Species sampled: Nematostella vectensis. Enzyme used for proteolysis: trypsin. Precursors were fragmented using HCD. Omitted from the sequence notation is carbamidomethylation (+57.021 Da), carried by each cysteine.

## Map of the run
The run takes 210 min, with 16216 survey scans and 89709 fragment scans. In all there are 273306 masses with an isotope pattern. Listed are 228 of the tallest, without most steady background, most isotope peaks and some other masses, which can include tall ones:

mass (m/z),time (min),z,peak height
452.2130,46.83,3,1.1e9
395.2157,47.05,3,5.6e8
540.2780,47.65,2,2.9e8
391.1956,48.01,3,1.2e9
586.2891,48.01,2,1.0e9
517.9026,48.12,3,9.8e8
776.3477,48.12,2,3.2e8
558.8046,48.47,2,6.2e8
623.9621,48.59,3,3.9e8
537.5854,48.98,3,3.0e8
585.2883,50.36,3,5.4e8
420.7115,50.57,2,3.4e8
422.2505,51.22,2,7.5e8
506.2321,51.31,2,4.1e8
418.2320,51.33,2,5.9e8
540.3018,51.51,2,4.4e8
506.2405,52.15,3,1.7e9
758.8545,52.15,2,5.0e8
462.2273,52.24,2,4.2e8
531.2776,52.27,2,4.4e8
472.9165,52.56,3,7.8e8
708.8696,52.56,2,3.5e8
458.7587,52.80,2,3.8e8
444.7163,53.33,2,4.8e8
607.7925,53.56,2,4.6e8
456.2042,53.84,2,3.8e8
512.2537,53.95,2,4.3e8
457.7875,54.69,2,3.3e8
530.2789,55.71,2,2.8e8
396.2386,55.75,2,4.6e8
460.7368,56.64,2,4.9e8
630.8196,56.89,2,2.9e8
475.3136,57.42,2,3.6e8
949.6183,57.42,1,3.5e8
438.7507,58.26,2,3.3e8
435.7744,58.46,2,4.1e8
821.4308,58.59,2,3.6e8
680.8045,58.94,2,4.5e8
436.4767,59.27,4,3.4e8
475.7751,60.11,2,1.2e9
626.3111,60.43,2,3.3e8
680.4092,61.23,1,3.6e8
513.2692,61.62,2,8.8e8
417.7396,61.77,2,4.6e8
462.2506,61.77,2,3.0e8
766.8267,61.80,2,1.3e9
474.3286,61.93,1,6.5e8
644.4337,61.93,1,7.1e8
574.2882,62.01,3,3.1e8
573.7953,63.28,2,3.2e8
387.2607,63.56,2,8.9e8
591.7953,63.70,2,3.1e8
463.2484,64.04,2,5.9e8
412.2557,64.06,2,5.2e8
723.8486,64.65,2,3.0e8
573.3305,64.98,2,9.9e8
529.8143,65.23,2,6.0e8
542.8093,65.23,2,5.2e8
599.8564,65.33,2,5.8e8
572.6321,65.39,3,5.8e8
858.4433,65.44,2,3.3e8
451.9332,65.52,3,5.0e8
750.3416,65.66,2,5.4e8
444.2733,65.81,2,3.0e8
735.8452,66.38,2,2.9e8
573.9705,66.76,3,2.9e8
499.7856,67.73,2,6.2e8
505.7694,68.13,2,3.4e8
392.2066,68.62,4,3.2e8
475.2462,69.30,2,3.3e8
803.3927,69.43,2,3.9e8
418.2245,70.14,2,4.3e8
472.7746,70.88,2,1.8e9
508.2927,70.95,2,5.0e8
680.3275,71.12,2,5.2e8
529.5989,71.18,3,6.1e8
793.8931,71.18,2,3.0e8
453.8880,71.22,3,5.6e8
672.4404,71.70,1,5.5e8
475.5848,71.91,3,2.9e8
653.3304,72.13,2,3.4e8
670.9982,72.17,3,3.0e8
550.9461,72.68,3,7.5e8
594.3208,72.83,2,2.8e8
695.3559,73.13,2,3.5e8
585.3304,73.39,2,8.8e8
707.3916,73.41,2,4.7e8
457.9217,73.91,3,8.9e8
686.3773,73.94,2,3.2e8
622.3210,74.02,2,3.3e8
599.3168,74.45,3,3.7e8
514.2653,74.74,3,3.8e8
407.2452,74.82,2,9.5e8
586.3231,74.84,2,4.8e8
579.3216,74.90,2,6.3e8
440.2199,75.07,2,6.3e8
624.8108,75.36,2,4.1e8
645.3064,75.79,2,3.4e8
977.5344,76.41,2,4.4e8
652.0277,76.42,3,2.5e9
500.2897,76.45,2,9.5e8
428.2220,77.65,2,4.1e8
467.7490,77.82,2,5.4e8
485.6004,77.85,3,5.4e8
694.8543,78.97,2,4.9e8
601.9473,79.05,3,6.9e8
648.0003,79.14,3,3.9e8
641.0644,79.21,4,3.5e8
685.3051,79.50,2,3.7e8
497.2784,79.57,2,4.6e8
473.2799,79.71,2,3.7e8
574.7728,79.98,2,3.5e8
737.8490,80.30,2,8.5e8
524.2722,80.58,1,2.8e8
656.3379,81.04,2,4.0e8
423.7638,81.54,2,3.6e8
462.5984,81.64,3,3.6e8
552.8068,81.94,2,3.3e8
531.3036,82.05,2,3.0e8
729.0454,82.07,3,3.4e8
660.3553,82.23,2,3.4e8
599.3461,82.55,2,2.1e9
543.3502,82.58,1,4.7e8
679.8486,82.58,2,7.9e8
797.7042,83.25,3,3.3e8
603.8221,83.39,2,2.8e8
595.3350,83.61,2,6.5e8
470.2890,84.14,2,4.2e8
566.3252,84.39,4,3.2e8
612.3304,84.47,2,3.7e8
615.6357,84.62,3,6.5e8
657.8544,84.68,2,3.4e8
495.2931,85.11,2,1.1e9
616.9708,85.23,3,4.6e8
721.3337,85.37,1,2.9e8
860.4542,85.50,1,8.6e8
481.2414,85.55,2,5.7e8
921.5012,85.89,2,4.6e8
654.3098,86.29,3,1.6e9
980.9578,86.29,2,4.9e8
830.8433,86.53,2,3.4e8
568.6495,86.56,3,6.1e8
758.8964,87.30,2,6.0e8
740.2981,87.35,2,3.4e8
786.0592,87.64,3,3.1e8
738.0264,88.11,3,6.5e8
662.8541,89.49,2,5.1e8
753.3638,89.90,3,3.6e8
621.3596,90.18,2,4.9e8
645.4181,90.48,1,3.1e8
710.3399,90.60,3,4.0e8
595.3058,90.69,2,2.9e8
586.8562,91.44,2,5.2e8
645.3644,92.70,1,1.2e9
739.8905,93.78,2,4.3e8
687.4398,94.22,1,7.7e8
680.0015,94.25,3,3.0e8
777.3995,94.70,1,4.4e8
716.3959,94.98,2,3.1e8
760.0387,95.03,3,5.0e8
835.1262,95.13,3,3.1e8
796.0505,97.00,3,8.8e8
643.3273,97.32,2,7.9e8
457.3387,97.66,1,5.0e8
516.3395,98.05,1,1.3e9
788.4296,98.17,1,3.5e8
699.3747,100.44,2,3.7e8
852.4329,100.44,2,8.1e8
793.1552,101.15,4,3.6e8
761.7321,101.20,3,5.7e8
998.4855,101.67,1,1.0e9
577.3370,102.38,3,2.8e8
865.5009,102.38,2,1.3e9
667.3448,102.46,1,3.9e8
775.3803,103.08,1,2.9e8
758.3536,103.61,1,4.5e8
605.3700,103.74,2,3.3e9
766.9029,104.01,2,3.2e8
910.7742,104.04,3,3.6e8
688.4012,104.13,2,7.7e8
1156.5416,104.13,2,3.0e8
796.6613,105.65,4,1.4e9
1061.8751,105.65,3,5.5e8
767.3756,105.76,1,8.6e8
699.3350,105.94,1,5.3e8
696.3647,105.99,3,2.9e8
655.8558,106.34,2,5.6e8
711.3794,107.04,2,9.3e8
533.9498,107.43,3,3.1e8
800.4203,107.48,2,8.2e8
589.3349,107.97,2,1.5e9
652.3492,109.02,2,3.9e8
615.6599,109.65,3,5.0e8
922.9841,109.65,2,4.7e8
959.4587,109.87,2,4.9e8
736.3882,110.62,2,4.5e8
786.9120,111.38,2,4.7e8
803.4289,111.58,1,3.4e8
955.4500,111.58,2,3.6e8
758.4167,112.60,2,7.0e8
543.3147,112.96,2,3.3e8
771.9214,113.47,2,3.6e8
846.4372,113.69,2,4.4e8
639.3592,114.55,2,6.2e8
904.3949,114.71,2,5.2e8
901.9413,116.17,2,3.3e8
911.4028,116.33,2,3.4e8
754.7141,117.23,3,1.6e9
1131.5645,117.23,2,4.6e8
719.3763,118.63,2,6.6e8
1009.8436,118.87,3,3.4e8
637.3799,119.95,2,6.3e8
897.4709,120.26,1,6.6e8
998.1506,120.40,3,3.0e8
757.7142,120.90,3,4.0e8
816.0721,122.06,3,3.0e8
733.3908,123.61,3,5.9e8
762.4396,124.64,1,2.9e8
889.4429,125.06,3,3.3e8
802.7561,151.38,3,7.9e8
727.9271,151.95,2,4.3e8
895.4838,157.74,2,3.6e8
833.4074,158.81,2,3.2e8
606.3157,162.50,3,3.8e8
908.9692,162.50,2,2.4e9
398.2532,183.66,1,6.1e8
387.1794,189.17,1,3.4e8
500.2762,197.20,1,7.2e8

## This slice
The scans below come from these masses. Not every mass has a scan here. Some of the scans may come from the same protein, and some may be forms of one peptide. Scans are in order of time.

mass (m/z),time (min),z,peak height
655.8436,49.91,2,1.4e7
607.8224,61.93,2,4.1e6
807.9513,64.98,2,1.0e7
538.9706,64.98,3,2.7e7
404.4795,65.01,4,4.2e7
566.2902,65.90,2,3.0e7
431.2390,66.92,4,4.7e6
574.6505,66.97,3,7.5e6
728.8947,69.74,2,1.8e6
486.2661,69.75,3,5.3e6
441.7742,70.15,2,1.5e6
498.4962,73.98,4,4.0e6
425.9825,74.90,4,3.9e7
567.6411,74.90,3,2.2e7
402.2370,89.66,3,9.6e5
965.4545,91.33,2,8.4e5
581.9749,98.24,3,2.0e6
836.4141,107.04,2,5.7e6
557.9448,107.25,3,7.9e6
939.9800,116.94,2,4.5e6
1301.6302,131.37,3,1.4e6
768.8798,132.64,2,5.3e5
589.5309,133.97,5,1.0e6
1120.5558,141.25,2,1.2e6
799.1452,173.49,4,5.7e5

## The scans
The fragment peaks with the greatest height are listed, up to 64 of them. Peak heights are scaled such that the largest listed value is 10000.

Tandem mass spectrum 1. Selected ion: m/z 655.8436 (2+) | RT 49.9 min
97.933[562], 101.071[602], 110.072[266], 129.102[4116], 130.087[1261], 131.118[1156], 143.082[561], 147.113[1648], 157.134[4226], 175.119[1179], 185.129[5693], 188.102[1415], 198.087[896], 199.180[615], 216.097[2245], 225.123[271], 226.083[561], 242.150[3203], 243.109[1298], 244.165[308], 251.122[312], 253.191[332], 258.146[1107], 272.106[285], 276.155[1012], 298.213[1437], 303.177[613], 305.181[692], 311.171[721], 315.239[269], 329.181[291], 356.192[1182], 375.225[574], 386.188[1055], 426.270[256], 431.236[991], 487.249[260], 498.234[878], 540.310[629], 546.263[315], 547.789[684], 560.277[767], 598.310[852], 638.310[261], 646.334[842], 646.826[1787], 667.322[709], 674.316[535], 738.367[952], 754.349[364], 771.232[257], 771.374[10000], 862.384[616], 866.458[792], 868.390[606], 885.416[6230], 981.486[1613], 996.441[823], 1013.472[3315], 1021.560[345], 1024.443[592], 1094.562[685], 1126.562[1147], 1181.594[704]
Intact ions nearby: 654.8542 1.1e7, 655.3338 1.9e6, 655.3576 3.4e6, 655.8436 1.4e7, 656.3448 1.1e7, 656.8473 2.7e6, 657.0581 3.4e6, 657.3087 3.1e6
Putative peptide: AIIQNPNEQQR
Conf.: 99%
Fragment annotation:
immonium Q: 101.07
a2: 157.13
y1: 175.12
b2: 185.13
IQ internal: 242.15
QN internal: 243.11
b3: 298.21
y2: 303.18
IQN internal: 356.19
y6++: 386.19
b4: 426.27
y3: 431.24
y8-H2O++: 498.23
b5: 540.31
y4: 560.28
y5: 674.32
y6-NH3: 754.35
y6: 771.37
y7-NH3: 868.39
y7: 885.42
y8-NH3: 996.44
y8: 1013.47
y9: 1126.56

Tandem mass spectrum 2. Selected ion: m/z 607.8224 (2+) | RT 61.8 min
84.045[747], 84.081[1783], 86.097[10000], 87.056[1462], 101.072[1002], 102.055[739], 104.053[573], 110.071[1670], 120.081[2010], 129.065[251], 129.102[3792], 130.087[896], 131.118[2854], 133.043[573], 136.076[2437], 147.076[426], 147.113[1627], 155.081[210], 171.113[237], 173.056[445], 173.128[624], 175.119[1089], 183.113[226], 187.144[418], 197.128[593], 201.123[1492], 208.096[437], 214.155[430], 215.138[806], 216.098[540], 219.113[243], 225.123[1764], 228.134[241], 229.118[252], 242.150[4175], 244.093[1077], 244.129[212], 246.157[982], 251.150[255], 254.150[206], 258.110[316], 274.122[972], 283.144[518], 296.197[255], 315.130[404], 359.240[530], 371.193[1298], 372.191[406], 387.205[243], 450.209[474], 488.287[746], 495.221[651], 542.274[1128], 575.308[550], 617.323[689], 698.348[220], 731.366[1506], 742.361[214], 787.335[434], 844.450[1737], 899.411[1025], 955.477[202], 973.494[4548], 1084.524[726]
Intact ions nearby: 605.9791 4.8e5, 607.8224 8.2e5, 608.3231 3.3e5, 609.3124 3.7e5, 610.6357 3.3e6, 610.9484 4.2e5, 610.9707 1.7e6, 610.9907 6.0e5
Putative peptide: LQELNEEIAR
Conf.: 99%
Fragment annotation:
immonium E-H2O: 84.05
immonium L/I: 86.10
immonium N: 87.06
immonium Q: 101.07
immonium E: 102.06
y1: 175.12
a2: 214.16
NE-CO internal: 216.10
b2-NH3: 225.12
LN internal: 228.13
b2: 242.15
NE internal: 244.09
y2: 246.16
QE internal: 258.11
y3: 359.24
b3: 371.19
y4: 488.29
y9-H2O++: 542.27
y5: 617.32
y6: 731.37
y7: 844.45
y8-H2O: 955.48
y8: 973.49
y9-NH3: 1084.52

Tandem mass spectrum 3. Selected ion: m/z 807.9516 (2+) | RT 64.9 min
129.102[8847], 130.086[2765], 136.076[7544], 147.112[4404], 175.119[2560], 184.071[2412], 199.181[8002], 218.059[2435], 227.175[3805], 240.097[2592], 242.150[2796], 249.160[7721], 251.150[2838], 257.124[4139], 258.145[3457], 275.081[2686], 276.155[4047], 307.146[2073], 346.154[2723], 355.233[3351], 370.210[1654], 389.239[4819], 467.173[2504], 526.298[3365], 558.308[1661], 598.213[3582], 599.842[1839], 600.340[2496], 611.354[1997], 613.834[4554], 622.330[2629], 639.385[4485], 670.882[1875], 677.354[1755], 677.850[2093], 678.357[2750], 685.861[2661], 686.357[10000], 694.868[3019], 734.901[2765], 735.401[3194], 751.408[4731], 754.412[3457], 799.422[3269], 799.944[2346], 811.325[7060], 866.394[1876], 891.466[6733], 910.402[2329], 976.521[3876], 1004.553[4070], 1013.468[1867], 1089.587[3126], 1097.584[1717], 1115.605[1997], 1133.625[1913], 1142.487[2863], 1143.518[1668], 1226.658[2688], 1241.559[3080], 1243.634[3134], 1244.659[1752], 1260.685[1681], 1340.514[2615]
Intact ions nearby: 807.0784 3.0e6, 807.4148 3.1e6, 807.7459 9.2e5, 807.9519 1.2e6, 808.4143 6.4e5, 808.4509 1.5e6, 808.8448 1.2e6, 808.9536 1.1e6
Putative peptide: ILQQQLHDLHLEK
Conf.: 99%
Fragment annotation:
y1-H2O: 129.10
y1-NH3: 130.09
y1: 147.11
a2: 199.18
b2: 227.18
LQ internal: 242.15
LH internal: 251.15
QQ internal: 257.12
y2-H2O: 258.15
y2: 276.16
b3: 355.23
LQQ internal: 370.21
y3: 389.24
y4: 526.30
b5: 611.35
b10++: 613.83
y10-NH3++: 622.33
y5: 639.39
y11-H2O++: 685.86
y11-NH3++: 686.36
y11++: 694.87
b12++: 734.90
b12++ isotope: 735.40
y12++: 751.41
y6: 754.41
y7: 891.47
b8: 976.52
y8: 1004.55
b10: 1226.66
y10-NH3: 1243.63
y10: 1260.69

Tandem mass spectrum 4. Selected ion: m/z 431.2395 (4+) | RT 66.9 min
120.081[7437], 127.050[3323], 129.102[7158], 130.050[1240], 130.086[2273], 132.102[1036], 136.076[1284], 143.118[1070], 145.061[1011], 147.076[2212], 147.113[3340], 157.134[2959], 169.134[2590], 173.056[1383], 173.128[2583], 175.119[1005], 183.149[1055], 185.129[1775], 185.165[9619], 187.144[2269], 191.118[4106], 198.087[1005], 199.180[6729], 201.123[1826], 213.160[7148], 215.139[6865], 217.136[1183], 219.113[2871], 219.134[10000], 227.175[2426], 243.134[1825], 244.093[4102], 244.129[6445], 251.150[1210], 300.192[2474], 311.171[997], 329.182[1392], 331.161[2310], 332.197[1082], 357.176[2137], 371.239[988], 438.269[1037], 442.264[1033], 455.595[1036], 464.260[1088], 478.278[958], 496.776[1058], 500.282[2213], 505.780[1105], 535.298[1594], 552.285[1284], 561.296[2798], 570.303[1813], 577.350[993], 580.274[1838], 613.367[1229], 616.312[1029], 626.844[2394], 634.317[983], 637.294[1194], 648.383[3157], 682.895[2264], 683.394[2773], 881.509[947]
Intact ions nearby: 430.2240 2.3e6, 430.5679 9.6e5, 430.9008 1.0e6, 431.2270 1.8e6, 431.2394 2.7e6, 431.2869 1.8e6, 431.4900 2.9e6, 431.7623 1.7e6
Putative peptide: GDALILEETDKVYKK
Conf.: 99%
Fragment annotation:
y1-H2O: 129.10
y1-NH3: 130.09
immonium Y: 136.08
a2: 145.06
y1: 147.11
b2: 173.06
b3: 244.09
a4: 329.18
b4: 357.18
y3: 438.27
y8-H2O++: 496.78
y8++: 505.78
y9-H2O++: 561.30
y9++: 570.30
y10++: 626.84
y7: 881.51

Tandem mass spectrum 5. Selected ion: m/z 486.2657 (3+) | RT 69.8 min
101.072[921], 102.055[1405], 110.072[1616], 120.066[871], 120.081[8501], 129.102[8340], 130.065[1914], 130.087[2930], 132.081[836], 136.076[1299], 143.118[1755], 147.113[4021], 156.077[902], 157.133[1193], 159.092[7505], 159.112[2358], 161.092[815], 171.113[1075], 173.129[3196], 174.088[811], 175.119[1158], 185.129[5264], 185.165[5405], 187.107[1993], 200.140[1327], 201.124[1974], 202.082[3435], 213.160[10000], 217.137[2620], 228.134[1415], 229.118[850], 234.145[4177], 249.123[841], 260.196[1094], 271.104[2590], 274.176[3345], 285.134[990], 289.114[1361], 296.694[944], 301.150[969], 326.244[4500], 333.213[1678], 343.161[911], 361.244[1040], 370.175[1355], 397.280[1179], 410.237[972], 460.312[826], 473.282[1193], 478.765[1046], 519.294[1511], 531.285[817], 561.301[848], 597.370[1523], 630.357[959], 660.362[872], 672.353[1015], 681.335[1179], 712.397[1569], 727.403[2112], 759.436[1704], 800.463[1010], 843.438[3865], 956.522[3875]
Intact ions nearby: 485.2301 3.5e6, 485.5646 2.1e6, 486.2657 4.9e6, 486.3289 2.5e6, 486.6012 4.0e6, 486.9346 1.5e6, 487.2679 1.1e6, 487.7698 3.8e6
Putative peptide: ISNSVIMDHVTIK
Conf.: 99%
Fragment annotation:
immonium H: 110.07
y1-H2O: 129.10
y1-NH3: 130.09
y1: 147.11
a2: 173.13
b2: 201.12
y2: 260.20
SNS-H2O internal: 271.10
SNS internal: 289.11
NSV internal: 301.15
y3: 361.24
y4: 460.31
y8++: 478.77
y9-H2O++: 519.29
y5: 597.37
y12++: 672.35
y6: 712.40
y7: 843.44
y8: 956.52

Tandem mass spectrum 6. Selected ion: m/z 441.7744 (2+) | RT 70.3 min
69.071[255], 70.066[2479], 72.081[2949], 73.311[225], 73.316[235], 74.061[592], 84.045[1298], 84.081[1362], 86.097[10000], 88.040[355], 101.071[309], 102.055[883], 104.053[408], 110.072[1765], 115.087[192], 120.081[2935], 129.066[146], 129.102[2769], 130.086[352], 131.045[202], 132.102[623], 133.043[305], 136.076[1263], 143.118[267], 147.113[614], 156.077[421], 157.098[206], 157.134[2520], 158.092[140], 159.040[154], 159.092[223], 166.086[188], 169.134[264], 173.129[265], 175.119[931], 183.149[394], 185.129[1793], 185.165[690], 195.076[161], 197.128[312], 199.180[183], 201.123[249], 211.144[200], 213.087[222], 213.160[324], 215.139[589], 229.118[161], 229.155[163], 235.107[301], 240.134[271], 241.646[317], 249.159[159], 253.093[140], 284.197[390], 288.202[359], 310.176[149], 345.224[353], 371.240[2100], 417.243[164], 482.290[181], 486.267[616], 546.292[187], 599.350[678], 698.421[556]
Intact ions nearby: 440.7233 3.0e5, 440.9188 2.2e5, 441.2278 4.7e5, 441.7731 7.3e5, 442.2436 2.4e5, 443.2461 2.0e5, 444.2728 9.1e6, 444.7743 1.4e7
Putative peptide: ALVLDPVR
Conf.: 95%
Fragment annotation:
immonium P: 70.07
immonium V: 72.08
immonium L/I: 86.10
immonium D: 88.04
a2: 157.13
y1-NH3: 158.09
PV-CO internal: 169.13
y1: 175.12
b2: 185.13
LV-CO internal: 185.17
PV internal: 197.13
LD-CO internal: 201.12
DP internal: 213.09
LV internal: 213.16
LD internal: 229.12
b3: 284.20
y3: 371.24
y4: 486.27
y5: 599.35
y6: 698.42

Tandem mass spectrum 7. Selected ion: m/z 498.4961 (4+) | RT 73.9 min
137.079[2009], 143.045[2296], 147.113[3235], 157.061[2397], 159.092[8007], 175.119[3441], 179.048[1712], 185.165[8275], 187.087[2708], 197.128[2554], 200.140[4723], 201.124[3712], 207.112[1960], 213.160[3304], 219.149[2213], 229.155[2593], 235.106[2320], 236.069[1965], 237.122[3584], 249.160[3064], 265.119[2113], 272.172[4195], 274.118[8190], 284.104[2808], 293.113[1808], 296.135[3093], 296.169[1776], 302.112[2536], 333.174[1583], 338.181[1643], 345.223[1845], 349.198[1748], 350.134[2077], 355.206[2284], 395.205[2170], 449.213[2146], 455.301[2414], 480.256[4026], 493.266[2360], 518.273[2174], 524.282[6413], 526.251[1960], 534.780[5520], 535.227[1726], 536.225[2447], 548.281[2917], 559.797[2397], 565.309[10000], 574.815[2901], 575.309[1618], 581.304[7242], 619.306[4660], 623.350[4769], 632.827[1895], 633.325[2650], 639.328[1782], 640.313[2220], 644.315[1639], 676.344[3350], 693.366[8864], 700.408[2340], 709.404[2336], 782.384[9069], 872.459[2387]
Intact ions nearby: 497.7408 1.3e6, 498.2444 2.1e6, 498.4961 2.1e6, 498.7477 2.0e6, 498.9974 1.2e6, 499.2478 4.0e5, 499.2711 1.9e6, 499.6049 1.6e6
Putative peptide: SDFVTYELYYKPEHAK isolated at M+1
Conf.: 90%
Fragment annotation:
y1: 147.11
y2-H2O: 200.14
y2-NH3: 201.12
y3-NH3: 338.18
b3: 350.13
y3: 355.21
y8++: 518.27
y9++: 574.82
y5: 581.30
y10++: 639.33
y6: 709.40
y7: 872.46

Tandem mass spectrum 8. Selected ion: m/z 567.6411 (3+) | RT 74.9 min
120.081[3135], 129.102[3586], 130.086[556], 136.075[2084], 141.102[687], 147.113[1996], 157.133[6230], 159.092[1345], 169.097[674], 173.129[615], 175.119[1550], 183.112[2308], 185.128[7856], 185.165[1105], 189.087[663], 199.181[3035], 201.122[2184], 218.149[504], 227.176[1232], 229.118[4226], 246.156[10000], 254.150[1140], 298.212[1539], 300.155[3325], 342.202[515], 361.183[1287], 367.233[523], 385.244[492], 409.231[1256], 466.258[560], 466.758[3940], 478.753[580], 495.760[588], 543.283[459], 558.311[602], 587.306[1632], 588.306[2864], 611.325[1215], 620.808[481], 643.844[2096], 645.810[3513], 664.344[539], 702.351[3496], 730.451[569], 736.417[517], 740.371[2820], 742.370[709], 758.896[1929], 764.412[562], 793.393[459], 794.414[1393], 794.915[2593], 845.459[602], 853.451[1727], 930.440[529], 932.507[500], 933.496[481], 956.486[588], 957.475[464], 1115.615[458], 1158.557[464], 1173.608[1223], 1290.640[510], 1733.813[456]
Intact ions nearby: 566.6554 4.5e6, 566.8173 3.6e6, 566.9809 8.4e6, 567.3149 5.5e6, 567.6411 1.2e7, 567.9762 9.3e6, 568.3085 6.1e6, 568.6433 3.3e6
Putative peptide: IALLDANHIEHIDAR
Conf.: 99%
Fragment annotation:
a2: 157.13
y1: 175.12
b2: 185.13
LL-CO internal: 199.18
LD-CO internal: 201.12
LL internal: 227.18
LD internal: 229.12
y2: 246.16
b3: 298.21
LDA internal: 300.16
LLD internal: 342.20
y3: 361.18
y8++: 495.76
y10++: 588.31
y5: 611.33
y11++: 645.81
y12++: 702.35
y6: 740.37
y13++: 758.90
y14++: 794.41
y14++ isotope: 794.92
y7: 853.45
y10-NH3: 1158.56

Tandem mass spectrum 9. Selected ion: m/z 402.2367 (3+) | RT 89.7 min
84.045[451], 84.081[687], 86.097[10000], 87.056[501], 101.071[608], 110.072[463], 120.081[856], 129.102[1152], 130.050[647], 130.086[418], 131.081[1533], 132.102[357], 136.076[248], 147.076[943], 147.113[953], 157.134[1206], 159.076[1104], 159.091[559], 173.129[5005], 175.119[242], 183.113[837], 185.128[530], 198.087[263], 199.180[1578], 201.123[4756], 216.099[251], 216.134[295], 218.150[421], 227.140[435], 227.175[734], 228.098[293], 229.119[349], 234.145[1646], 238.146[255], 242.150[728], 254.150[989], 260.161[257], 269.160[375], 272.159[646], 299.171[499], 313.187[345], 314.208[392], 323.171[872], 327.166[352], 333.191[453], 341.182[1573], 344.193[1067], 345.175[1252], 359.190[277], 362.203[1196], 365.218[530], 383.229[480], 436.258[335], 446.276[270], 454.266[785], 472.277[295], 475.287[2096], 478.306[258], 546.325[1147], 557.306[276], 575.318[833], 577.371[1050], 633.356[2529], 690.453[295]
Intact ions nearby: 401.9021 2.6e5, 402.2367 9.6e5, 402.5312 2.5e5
Putative peptide: SLLSAVSAIQSK isolated at M+1
Conf.: 99%
Fragment annotation:
immonium Q-NH3: 84.05
immonium K-NH3: 84.08
immonium L/I: 86.10
immonium Q: 101.07
y1-H2O: 129.10
y1-NH3: 130.09
SA-CO internal: 131.08
y1: 147.11
AI-CO internal: 157.13
SA internal: 159.08
a2: 173.13
b2-H2O: 183.11
AI internal: 185.13
QS-H2O internal: 198.09
LL-CO internal: 199.18
b2: 201.12
QS internal: 216.10
y2-H2O: 216.13
LL internal: 227.18
y2: 234.15
y4++: 238.15
IQ internal: 242.15
LSA-H2O internal: 254.15
LSA internal: 272.16
AIQ internal: 313.19
b3: 314.21
y3-H2O: 344.19
y3-NH3: 345.18
y3: 362.20
b4-H2O: 383.23
b5-H2O: 454.27
b5: 472.28
y4: 475.29
y5: 546.33
y6: 633.36

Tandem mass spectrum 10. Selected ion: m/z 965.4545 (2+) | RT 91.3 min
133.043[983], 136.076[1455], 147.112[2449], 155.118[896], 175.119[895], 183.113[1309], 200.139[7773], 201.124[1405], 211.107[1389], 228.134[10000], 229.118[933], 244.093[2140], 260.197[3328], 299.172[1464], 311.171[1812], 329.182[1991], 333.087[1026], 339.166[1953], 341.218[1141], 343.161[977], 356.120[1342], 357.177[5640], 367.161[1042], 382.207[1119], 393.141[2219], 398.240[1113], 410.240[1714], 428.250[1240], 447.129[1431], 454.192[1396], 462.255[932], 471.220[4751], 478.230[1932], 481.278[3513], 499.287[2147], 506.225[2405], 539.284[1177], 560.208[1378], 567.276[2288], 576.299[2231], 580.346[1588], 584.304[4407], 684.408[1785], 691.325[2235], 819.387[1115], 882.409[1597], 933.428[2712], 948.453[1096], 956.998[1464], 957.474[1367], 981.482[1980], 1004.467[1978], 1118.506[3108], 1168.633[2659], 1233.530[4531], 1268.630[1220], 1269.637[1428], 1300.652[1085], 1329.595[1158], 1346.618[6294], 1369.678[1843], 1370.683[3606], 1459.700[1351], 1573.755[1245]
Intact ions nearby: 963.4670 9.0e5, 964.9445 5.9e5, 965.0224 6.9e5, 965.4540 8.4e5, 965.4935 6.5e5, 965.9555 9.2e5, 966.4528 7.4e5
Putative peptide: DGCNITSSIVCNNAYIK isolated at M+1
Conf.: 85%
Fragment annotation:
immonium C(cam): 133.04
immonium Y: 136.08
y1: 147.11
y2: 260.20
b3: 333.09
b4: 447.13
b5: 560.21
y7: 882.41
y8: 981.48
y11: 1268.63
y11 isotope: 1269.64
y12: 1369.68
y12 isotope: 1370.68

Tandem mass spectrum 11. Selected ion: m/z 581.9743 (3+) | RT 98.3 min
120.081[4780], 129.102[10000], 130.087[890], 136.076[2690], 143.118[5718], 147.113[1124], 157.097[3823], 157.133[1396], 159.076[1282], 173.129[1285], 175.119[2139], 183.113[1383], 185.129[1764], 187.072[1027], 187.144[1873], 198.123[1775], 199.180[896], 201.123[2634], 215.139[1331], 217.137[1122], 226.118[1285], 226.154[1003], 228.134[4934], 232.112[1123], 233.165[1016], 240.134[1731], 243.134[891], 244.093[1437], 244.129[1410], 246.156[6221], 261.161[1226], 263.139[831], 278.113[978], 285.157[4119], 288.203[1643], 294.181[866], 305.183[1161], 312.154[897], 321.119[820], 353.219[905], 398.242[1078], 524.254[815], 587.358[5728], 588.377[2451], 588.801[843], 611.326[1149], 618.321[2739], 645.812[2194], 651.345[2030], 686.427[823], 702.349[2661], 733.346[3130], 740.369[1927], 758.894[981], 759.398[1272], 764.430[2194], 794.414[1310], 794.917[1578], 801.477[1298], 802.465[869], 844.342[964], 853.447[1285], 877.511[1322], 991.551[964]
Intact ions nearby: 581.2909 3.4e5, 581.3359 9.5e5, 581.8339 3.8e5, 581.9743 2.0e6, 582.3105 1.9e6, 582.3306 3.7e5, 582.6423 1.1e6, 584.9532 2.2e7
Relative to scan 8, this peptide measures about 43.00 Da heavier. Recurring here: scan 8's y2, y5, y6, y7, y11++, y12++, y13++ and y14++. Moved by the same mass: that scan's b2 to 228.13.
Putative peptide: (+43.01)-IALLDANHIEHIDAR
Conf.: 90%
Fragment annotation:
a1: 129.10
b1: 157.10
y1: 175.12
b2: 228.13
y2: 246.16
y5: 611.33
y11++: 645.81
y12++: 702.35
y6: 740.37
y13++: 758.89
y13++ isotope: 759.40
y14++: 794.41
y14++ isotope: 794.92
y7: 853.45

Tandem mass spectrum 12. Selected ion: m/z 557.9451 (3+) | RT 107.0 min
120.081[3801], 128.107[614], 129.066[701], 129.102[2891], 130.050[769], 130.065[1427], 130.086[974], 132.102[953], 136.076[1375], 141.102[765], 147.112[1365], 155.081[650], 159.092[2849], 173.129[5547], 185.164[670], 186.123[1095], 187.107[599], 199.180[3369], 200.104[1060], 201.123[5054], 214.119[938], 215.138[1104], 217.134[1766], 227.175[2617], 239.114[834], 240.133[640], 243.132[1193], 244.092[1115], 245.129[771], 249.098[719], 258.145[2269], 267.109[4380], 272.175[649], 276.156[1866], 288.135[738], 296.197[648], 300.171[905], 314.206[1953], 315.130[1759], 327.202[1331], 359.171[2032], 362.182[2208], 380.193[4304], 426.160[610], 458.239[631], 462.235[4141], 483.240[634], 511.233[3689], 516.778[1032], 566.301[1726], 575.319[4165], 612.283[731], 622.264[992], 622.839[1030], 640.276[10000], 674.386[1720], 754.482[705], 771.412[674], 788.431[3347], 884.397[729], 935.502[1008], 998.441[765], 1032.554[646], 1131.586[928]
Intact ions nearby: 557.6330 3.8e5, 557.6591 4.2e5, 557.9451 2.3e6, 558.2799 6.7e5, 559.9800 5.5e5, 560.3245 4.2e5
Putative peptide: HELMEPFNVLWEK
Conf.: 99%
Fragment annotation:
immonium F: 120.08
y1-H2O: 129.10
y1-NH3: 130.09
y1: 147.11
immonium W: 159.09
NV-CO internal: 186.12
NV internal: 214.12
EL-CO internal: 215.14
PF-CO internal: 217.13
a2: 239.11
EL internal: 243.13
PF internal: 245.13
b2-H2O: 249.10
y2-H2O: 258.15
b2: 267.11
LW-CO internal: 272.18
y2: 276.16
LW internal: 300.17
NVL internal: 327.20
PFN internal: 359.17
b3-H2O: 362.18
b3: 380.19
PFNV internal: 458.24
y3: 462.24
a4: 483.24
b4: 511.23
y8++: 516.78
y4: 575.32
a5: 612.28
b5-H2O: 622.26
b5: 640.28
y5: 674.39
y6: 788.43
b7: 884.40
y7: 935.50
b8: 998.44
y8: 1032.55

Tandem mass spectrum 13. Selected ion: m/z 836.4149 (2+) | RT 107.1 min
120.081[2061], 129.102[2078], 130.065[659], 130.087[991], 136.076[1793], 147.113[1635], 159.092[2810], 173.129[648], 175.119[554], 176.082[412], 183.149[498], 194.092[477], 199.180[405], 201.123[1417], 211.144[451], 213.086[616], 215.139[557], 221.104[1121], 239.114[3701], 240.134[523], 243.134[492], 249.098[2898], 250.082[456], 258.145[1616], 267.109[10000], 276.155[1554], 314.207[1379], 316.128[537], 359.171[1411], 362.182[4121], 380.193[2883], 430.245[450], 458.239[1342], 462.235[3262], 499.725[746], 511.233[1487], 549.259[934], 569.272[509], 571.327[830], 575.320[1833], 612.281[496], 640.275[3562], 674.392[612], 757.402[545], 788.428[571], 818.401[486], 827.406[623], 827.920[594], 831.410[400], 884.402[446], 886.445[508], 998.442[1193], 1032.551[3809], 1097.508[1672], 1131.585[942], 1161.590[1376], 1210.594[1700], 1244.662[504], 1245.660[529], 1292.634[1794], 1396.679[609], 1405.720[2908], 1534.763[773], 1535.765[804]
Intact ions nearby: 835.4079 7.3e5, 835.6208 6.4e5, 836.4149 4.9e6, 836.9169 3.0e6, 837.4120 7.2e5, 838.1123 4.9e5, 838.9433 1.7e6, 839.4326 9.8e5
Same neutral mass as scan 12, in a different charge state and at about the same time. The peaks in common include that scan's b8, y1, y2, y3, y4, y5, y6 and y8.
Putative peptide: HELMEPFNVLWEK
Conf.: 99%
Fragment annotation:
immonium F: 120.08
y1-H2O: 129.10
y1-NH3: 130.09
y1: 147.11
immonium W: 159.09
EL-CO internal: 215.14
a2: 239.11
EL internal: 243.13
b2-H2O: 249.10
y2-H2O: 258.15
b2: 267.11
y2: 276.16
WE internal: 316.13
PFN internal: 359.17
b3-H2O: 362.18
b3: 380.19
PFNV internal: 458.24
y3: 462.24
b8++: 499.73
b4: 511.23
b9++: 549.26
PFNVL internal: 571.33
y4: 575.32
a5: 612.28
b5: 640.28
y5: 674.39
PFNVLW internal: 757.40
y6: 788.43
precursor-H2O++: 827.41
b7: 884.40
b8: 998.44
y8: 1032.55
b9: 1097.51
y9: 1161.59
b10: 1210.59
y10: 1292.63
b11: 1396.68
y11: 1405.72
y12: 1534.76
y12 isotope: 1535.77

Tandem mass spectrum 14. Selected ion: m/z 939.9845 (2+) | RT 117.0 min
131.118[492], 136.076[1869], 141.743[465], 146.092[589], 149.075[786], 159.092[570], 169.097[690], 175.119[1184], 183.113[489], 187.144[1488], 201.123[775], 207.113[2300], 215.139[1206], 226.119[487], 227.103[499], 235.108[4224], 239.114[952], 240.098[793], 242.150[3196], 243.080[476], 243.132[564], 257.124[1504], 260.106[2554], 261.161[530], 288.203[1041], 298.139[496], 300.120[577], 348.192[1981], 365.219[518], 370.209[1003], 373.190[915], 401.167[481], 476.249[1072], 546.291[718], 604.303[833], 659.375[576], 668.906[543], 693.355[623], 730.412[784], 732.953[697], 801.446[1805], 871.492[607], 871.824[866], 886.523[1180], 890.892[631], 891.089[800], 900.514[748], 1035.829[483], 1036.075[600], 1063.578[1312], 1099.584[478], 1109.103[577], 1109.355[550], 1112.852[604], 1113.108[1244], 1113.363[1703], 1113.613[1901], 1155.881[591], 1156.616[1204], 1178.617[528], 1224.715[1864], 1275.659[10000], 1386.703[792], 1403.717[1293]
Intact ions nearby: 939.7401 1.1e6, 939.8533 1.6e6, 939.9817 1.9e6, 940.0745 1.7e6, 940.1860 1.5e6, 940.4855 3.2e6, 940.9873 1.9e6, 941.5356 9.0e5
Putative peptide: unknown

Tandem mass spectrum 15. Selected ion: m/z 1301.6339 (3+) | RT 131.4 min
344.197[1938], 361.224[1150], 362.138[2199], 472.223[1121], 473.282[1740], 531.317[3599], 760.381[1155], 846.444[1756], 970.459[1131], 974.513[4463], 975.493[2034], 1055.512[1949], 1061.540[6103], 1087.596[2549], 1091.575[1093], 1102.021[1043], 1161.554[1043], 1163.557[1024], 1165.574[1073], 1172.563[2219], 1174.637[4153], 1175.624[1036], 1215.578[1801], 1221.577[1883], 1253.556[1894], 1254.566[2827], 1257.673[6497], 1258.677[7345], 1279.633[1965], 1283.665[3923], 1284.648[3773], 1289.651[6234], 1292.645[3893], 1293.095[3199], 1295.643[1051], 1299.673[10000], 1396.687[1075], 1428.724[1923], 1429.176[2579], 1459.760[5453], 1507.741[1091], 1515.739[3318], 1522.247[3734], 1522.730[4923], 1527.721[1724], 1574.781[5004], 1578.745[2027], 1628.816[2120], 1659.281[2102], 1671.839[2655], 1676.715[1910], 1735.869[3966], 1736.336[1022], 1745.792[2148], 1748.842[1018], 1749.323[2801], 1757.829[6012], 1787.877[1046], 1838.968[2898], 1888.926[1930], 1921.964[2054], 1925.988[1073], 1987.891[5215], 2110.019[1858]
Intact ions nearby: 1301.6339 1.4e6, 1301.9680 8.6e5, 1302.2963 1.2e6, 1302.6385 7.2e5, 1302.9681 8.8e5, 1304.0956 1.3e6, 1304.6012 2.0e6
Putative peptide: GIAFPTCISVNNCVCHFSPLLSEPDITLNDGDLVK
Conf.: 90%
Fragment annotation:
PTCI internal: 472.22
y5: 531.32
y7: 760.38
y9: 974.51
y10: 1087.60
precursor-H2O+++: 1295.64
y12: 1299.67
y13: 1428.72
y25++: 1429.18
y14: 1515.74
y27++: 1522.25
y28++: 1578.75
y15: 1628.82
b15-NH3: 1676.72
y31-H2O++: 1748.84
y31-NH3++: 1749.32
y31++: 1757.83
y17: 1838.97
y18: 1925.99

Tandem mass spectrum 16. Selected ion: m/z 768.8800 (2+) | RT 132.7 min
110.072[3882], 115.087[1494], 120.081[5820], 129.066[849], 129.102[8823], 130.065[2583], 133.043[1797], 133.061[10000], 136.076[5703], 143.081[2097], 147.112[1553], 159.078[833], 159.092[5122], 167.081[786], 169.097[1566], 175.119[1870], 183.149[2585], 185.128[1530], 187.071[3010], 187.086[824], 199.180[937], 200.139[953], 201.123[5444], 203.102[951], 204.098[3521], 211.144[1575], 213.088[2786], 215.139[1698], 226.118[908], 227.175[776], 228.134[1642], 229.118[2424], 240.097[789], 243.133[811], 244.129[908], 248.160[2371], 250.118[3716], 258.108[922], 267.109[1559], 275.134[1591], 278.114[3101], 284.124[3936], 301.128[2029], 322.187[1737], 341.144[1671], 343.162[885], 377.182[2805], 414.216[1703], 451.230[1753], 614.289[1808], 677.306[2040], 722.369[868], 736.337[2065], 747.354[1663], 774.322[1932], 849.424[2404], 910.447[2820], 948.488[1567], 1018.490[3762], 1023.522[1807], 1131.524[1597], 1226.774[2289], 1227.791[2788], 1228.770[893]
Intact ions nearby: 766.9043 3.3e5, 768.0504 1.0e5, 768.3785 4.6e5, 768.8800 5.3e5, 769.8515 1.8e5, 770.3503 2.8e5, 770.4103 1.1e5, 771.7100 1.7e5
Putative peptide: (+42.01)-AEFQAVIMAAGSGSR
Conf.: 65%
Fragment annotation:
immonium F: 120.08
y1: 175.12
y8: 736.34
y9: 849.42
y10: 948.49

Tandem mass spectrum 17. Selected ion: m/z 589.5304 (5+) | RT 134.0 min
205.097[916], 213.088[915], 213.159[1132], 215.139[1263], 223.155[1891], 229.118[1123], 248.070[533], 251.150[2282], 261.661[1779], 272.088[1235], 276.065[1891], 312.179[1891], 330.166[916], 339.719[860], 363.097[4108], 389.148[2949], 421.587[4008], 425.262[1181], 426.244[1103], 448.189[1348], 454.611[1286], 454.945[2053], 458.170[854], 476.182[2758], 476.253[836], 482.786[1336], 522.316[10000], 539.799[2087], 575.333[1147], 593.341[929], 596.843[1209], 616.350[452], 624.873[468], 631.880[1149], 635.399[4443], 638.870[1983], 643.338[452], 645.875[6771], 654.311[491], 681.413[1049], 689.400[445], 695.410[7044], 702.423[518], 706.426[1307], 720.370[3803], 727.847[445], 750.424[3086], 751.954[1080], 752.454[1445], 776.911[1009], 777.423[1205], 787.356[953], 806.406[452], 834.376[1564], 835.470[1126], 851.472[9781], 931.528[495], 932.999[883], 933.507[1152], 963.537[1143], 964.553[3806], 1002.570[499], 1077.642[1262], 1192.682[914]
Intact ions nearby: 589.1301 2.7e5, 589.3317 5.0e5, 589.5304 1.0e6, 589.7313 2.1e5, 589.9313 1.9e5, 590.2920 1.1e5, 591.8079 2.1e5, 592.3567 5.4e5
Putative peptide: HIKDVIEKDVIVISCDLITDLPLHR isolated at M+2
Conf.: 99%
Fragment annotation:
VI internal: 213.16
IT internal: 215.14
a2: 223.16
DL internal: 229.12
SC internal: 248.07
b2: 251.15
y4++: 261.66
CD internal: 276.07
y2: 312.18
ITD internal: 330.17
SCD internal: 363.10
CDL internal: 389.15
y3: 425.26
y7++: 426.24
ISCD internal: 476.18
y8++: 482.79
y4: 522.32
b9++: 539.80
b5-H2O: 575.33
b5: 593.34
y10++: 596.84
y5: 635.40
b11++: 645.88
b6-NH3: 689.40
b12++: 695.41
b6: 706.43
y12++: 720.37
y6: 750.42
b13++: 751.95
b13++ isotope: 752.45
y13++: 776.91
b7: 835.47
y7: 851.47
b16++: 933.00
b16++ isotope: 933.51
y8: 964.55
y9: 1077.64
y10: 1192.68

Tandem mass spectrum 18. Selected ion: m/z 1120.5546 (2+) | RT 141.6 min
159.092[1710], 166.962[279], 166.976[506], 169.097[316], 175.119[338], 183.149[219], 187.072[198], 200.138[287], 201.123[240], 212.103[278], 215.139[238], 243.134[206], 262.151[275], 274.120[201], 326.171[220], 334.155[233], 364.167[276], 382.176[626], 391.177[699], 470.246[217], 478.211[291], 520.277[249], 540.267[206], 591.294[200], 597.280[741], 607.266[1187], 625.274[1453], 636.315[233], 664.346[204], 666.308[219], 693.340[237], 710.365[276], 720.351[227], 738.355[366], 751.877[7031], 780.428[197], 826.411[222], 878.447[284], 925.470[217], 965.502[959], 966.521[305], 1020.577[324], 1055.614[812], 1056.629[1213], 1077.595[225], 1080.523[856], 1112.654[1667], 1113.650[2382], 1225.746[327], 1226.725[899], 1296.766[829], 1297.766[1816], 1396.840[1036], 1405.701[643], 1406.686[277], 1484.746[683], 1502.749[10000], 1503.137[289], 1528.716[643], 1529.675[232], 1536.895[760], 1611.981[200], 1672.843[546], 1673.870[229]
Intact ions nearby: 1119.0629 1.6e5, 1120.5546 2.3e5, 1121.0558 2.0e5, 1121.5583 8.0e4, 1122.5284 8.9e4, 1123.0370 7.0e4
Putative peptide: SFFWGIPPLDDANTLYVER
Conf.: 99%
Fragment annotation:
immonium W: 159.09
y1: 175.12
DA internal: 187.07
TL internal: 215.14
PLD internal: 326.17
FW internal: 334.16
b3-H2O: 364.17
b3: 382.18
FWG internal: 391.18
a5: 597.28
b5-H2O: 607.27
b5: 625.27
a6: 710.37
b6-H2O: 720.35
b6: 738.36
y13++: 751.88
y6: 780.43
y8: 965.50
y9: 1080.52
y12: 1405.70
y13-H2O: 1484.75
y13: 1502.75
y15: 1672.84

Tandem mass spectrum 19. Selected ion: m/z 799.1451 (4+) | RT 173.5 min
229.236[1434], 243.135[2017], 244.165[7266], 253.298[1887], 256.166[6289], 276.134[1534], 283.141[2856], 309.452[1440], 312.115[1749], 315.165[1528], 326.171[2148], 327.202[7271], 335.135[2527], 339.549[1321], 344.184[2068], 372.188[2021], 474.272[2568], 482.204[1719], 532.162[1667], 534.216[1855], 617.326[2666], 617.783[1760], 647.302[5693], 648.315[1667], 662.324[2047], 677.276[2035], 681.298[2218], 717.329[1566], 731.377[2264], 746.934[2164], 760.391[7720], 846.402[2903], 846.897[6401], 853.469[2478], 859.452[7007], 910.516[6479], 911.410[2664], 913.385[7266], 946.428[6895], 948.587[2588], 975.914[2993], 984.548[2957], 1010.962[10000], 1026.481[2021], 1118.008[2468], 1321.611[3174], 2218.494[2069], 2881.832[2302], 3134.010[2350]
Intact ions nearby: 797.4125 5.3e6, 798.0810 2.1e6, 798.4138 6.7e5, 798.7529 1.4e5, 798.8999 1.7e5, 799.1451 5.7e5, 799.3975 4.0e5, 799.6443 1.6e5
Putative peptide: AGFEEIIVVTLEAEAAEVSHALTMYCNPK isolated at M+1
Conf.: 99%
Fragment annotation:
EI internal: 243.14
y2: 244.17
b3: 276.13
b5: 534.22
y10++: 617.78
b6: 647.30
y5: 681.30
b7: 760.39
y15++: 846.40
y15++ isotope: 846.90
b8: 859.45
y7: 913.39
y17++: 946.43
y18++: 1010.96
y8: 1026.48
y20++: 1118.01
y11: 1321.61

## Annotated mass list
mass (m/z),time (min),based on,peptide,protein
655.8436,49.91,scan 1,AIIQNPNEQQR,Peptidase M24 domain-containing protein (A7SKM1)
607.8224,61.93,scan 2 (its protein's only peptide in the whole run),LQELNEEIAR,Uncharacterized protein (A7RJX6) (rests on one peptide)
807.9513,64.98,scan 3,ILQQQLHDLHLEK,Dynactin subunit 2 (A7S251)
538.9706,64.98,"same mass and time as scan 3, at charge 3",ILQQQLHDLHLEK,Dynactin subunit 2 (A7S251)
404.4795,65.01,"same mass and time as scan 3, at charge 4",ILQQQLHDLHLEK,Dynactin subunit 2 (A7S251)
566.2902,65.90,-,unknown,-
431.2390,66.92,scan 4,GDALILEETDKVYKK,Peptidase M24 domain-containing protein (A7SKM1)
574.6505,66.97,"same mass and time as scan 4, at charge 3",GDALILEETDKVYKK,Peptidase M24 domain-containing protein (A7SKM1)
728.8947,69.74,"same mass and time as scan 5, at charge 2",ISNSVIMDHVTIK,Translation initiation factor eIF2B subunit gamma (A7S6S6)
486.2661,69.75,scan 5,ISNSVIMDHVTIK,Translation initiation factor eIF2B subunit gamma (A7S6S6)
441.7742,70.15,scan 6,ALVLDPVR,Sortilin-related receptor (A7RTH9)
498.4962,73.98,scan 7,SDFVTYELYYKPEHAK isolated at M+1,Dynactin subunit 2 (A7S251)
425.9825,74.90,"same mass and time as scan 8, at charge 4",IALLDANHIEHIDAR,Dynactin subunit 2 (A7S251)
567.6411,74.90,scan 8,IALLDANHIEHIDAR,Dynactin subunit 2 (A7S251)
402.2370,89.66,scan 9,SLLSAVSAIQSK isolated at M+1,Dynactin subunit 2 (A7S251)
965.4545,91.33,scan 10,DGCNITSSIVCNNAYIK isolated at M+1,Translation initiation factor eIF2B subunit gamma (A7S6S6)
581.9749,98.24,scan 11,(+43.01)-IALLDANHIEHIDAR,Dynactin subunit 2 (A7S251)
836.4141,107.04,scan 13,HELMEPFNVLWEK,Peptidase M24 domain-containing protein (A7SKM1)
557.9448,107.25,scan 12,HELMEPFNVLWEK,Peptidase M24 domain-containing protein (A7SKM1)
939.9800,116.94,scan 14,unknown,-
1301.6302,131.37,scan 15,GIAFPTCISVNNCVCHFSPLLSEPDITLNDGDLVK,Peptidase M24 domain-containing protein (A7SKM1)
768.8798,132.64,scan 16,(+42.01)-AEFQAVIMAAGSGSR (uncertain),"Translation initiation factor eIF2B subunit gamma (A7S6S6), if the peptide is right"
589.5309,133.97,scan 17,HIKDVIEKDVIVISCDLITDLPLHR isolated at M+2,Translation initiation factor eIF2B subunit gamma (A7S6S6)
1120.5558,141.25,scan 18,SFFWGIPPLDDANTLYVER,Sortilin-related receptor (A7RTH9)
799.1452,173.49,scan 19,AGFEEIIVVTLEAEAAEVSHALTMYCNPK isolated at M+1,Translation initiation factor eIF2B subunit gamma (A7S6S6)

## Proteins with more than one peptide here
- Scans 1, 4, 12, 13 and 15: 4 peptides of Peptidase M24 domain-containing protein (NEMVEDRAFT_v1g171629, A7SKM1). These scans cover residues 56-70, 77-111, 204-214 and 302-314 of its 397 residues.
- Scans 3, 7, 8, 9 and 11: 4 peptides of Dynactin subunit 2 (NEMVEDRAFT_v1g242304, A7S251). These scans cover residues 143-155, 197-212 and 253-279 of its 403 residues.
- Scans 5, 10, 17 and 19: 4 peptides of Translation initiation factor eIF2B subunit gamma (NEMVEDRAFT_v1g106663, A7S6S6). These scans cover residues 47-75, 97-121 and 381-410 of its 434 residues. Scan 16 may belong here too.
- Scans 6 and 18: 2 peptides of Sortilin-related receptor (NEMVEDRAFT_v1g240569, A7RTH9). These scans cover residues 245-263 and 841-848 of its 1782 residues.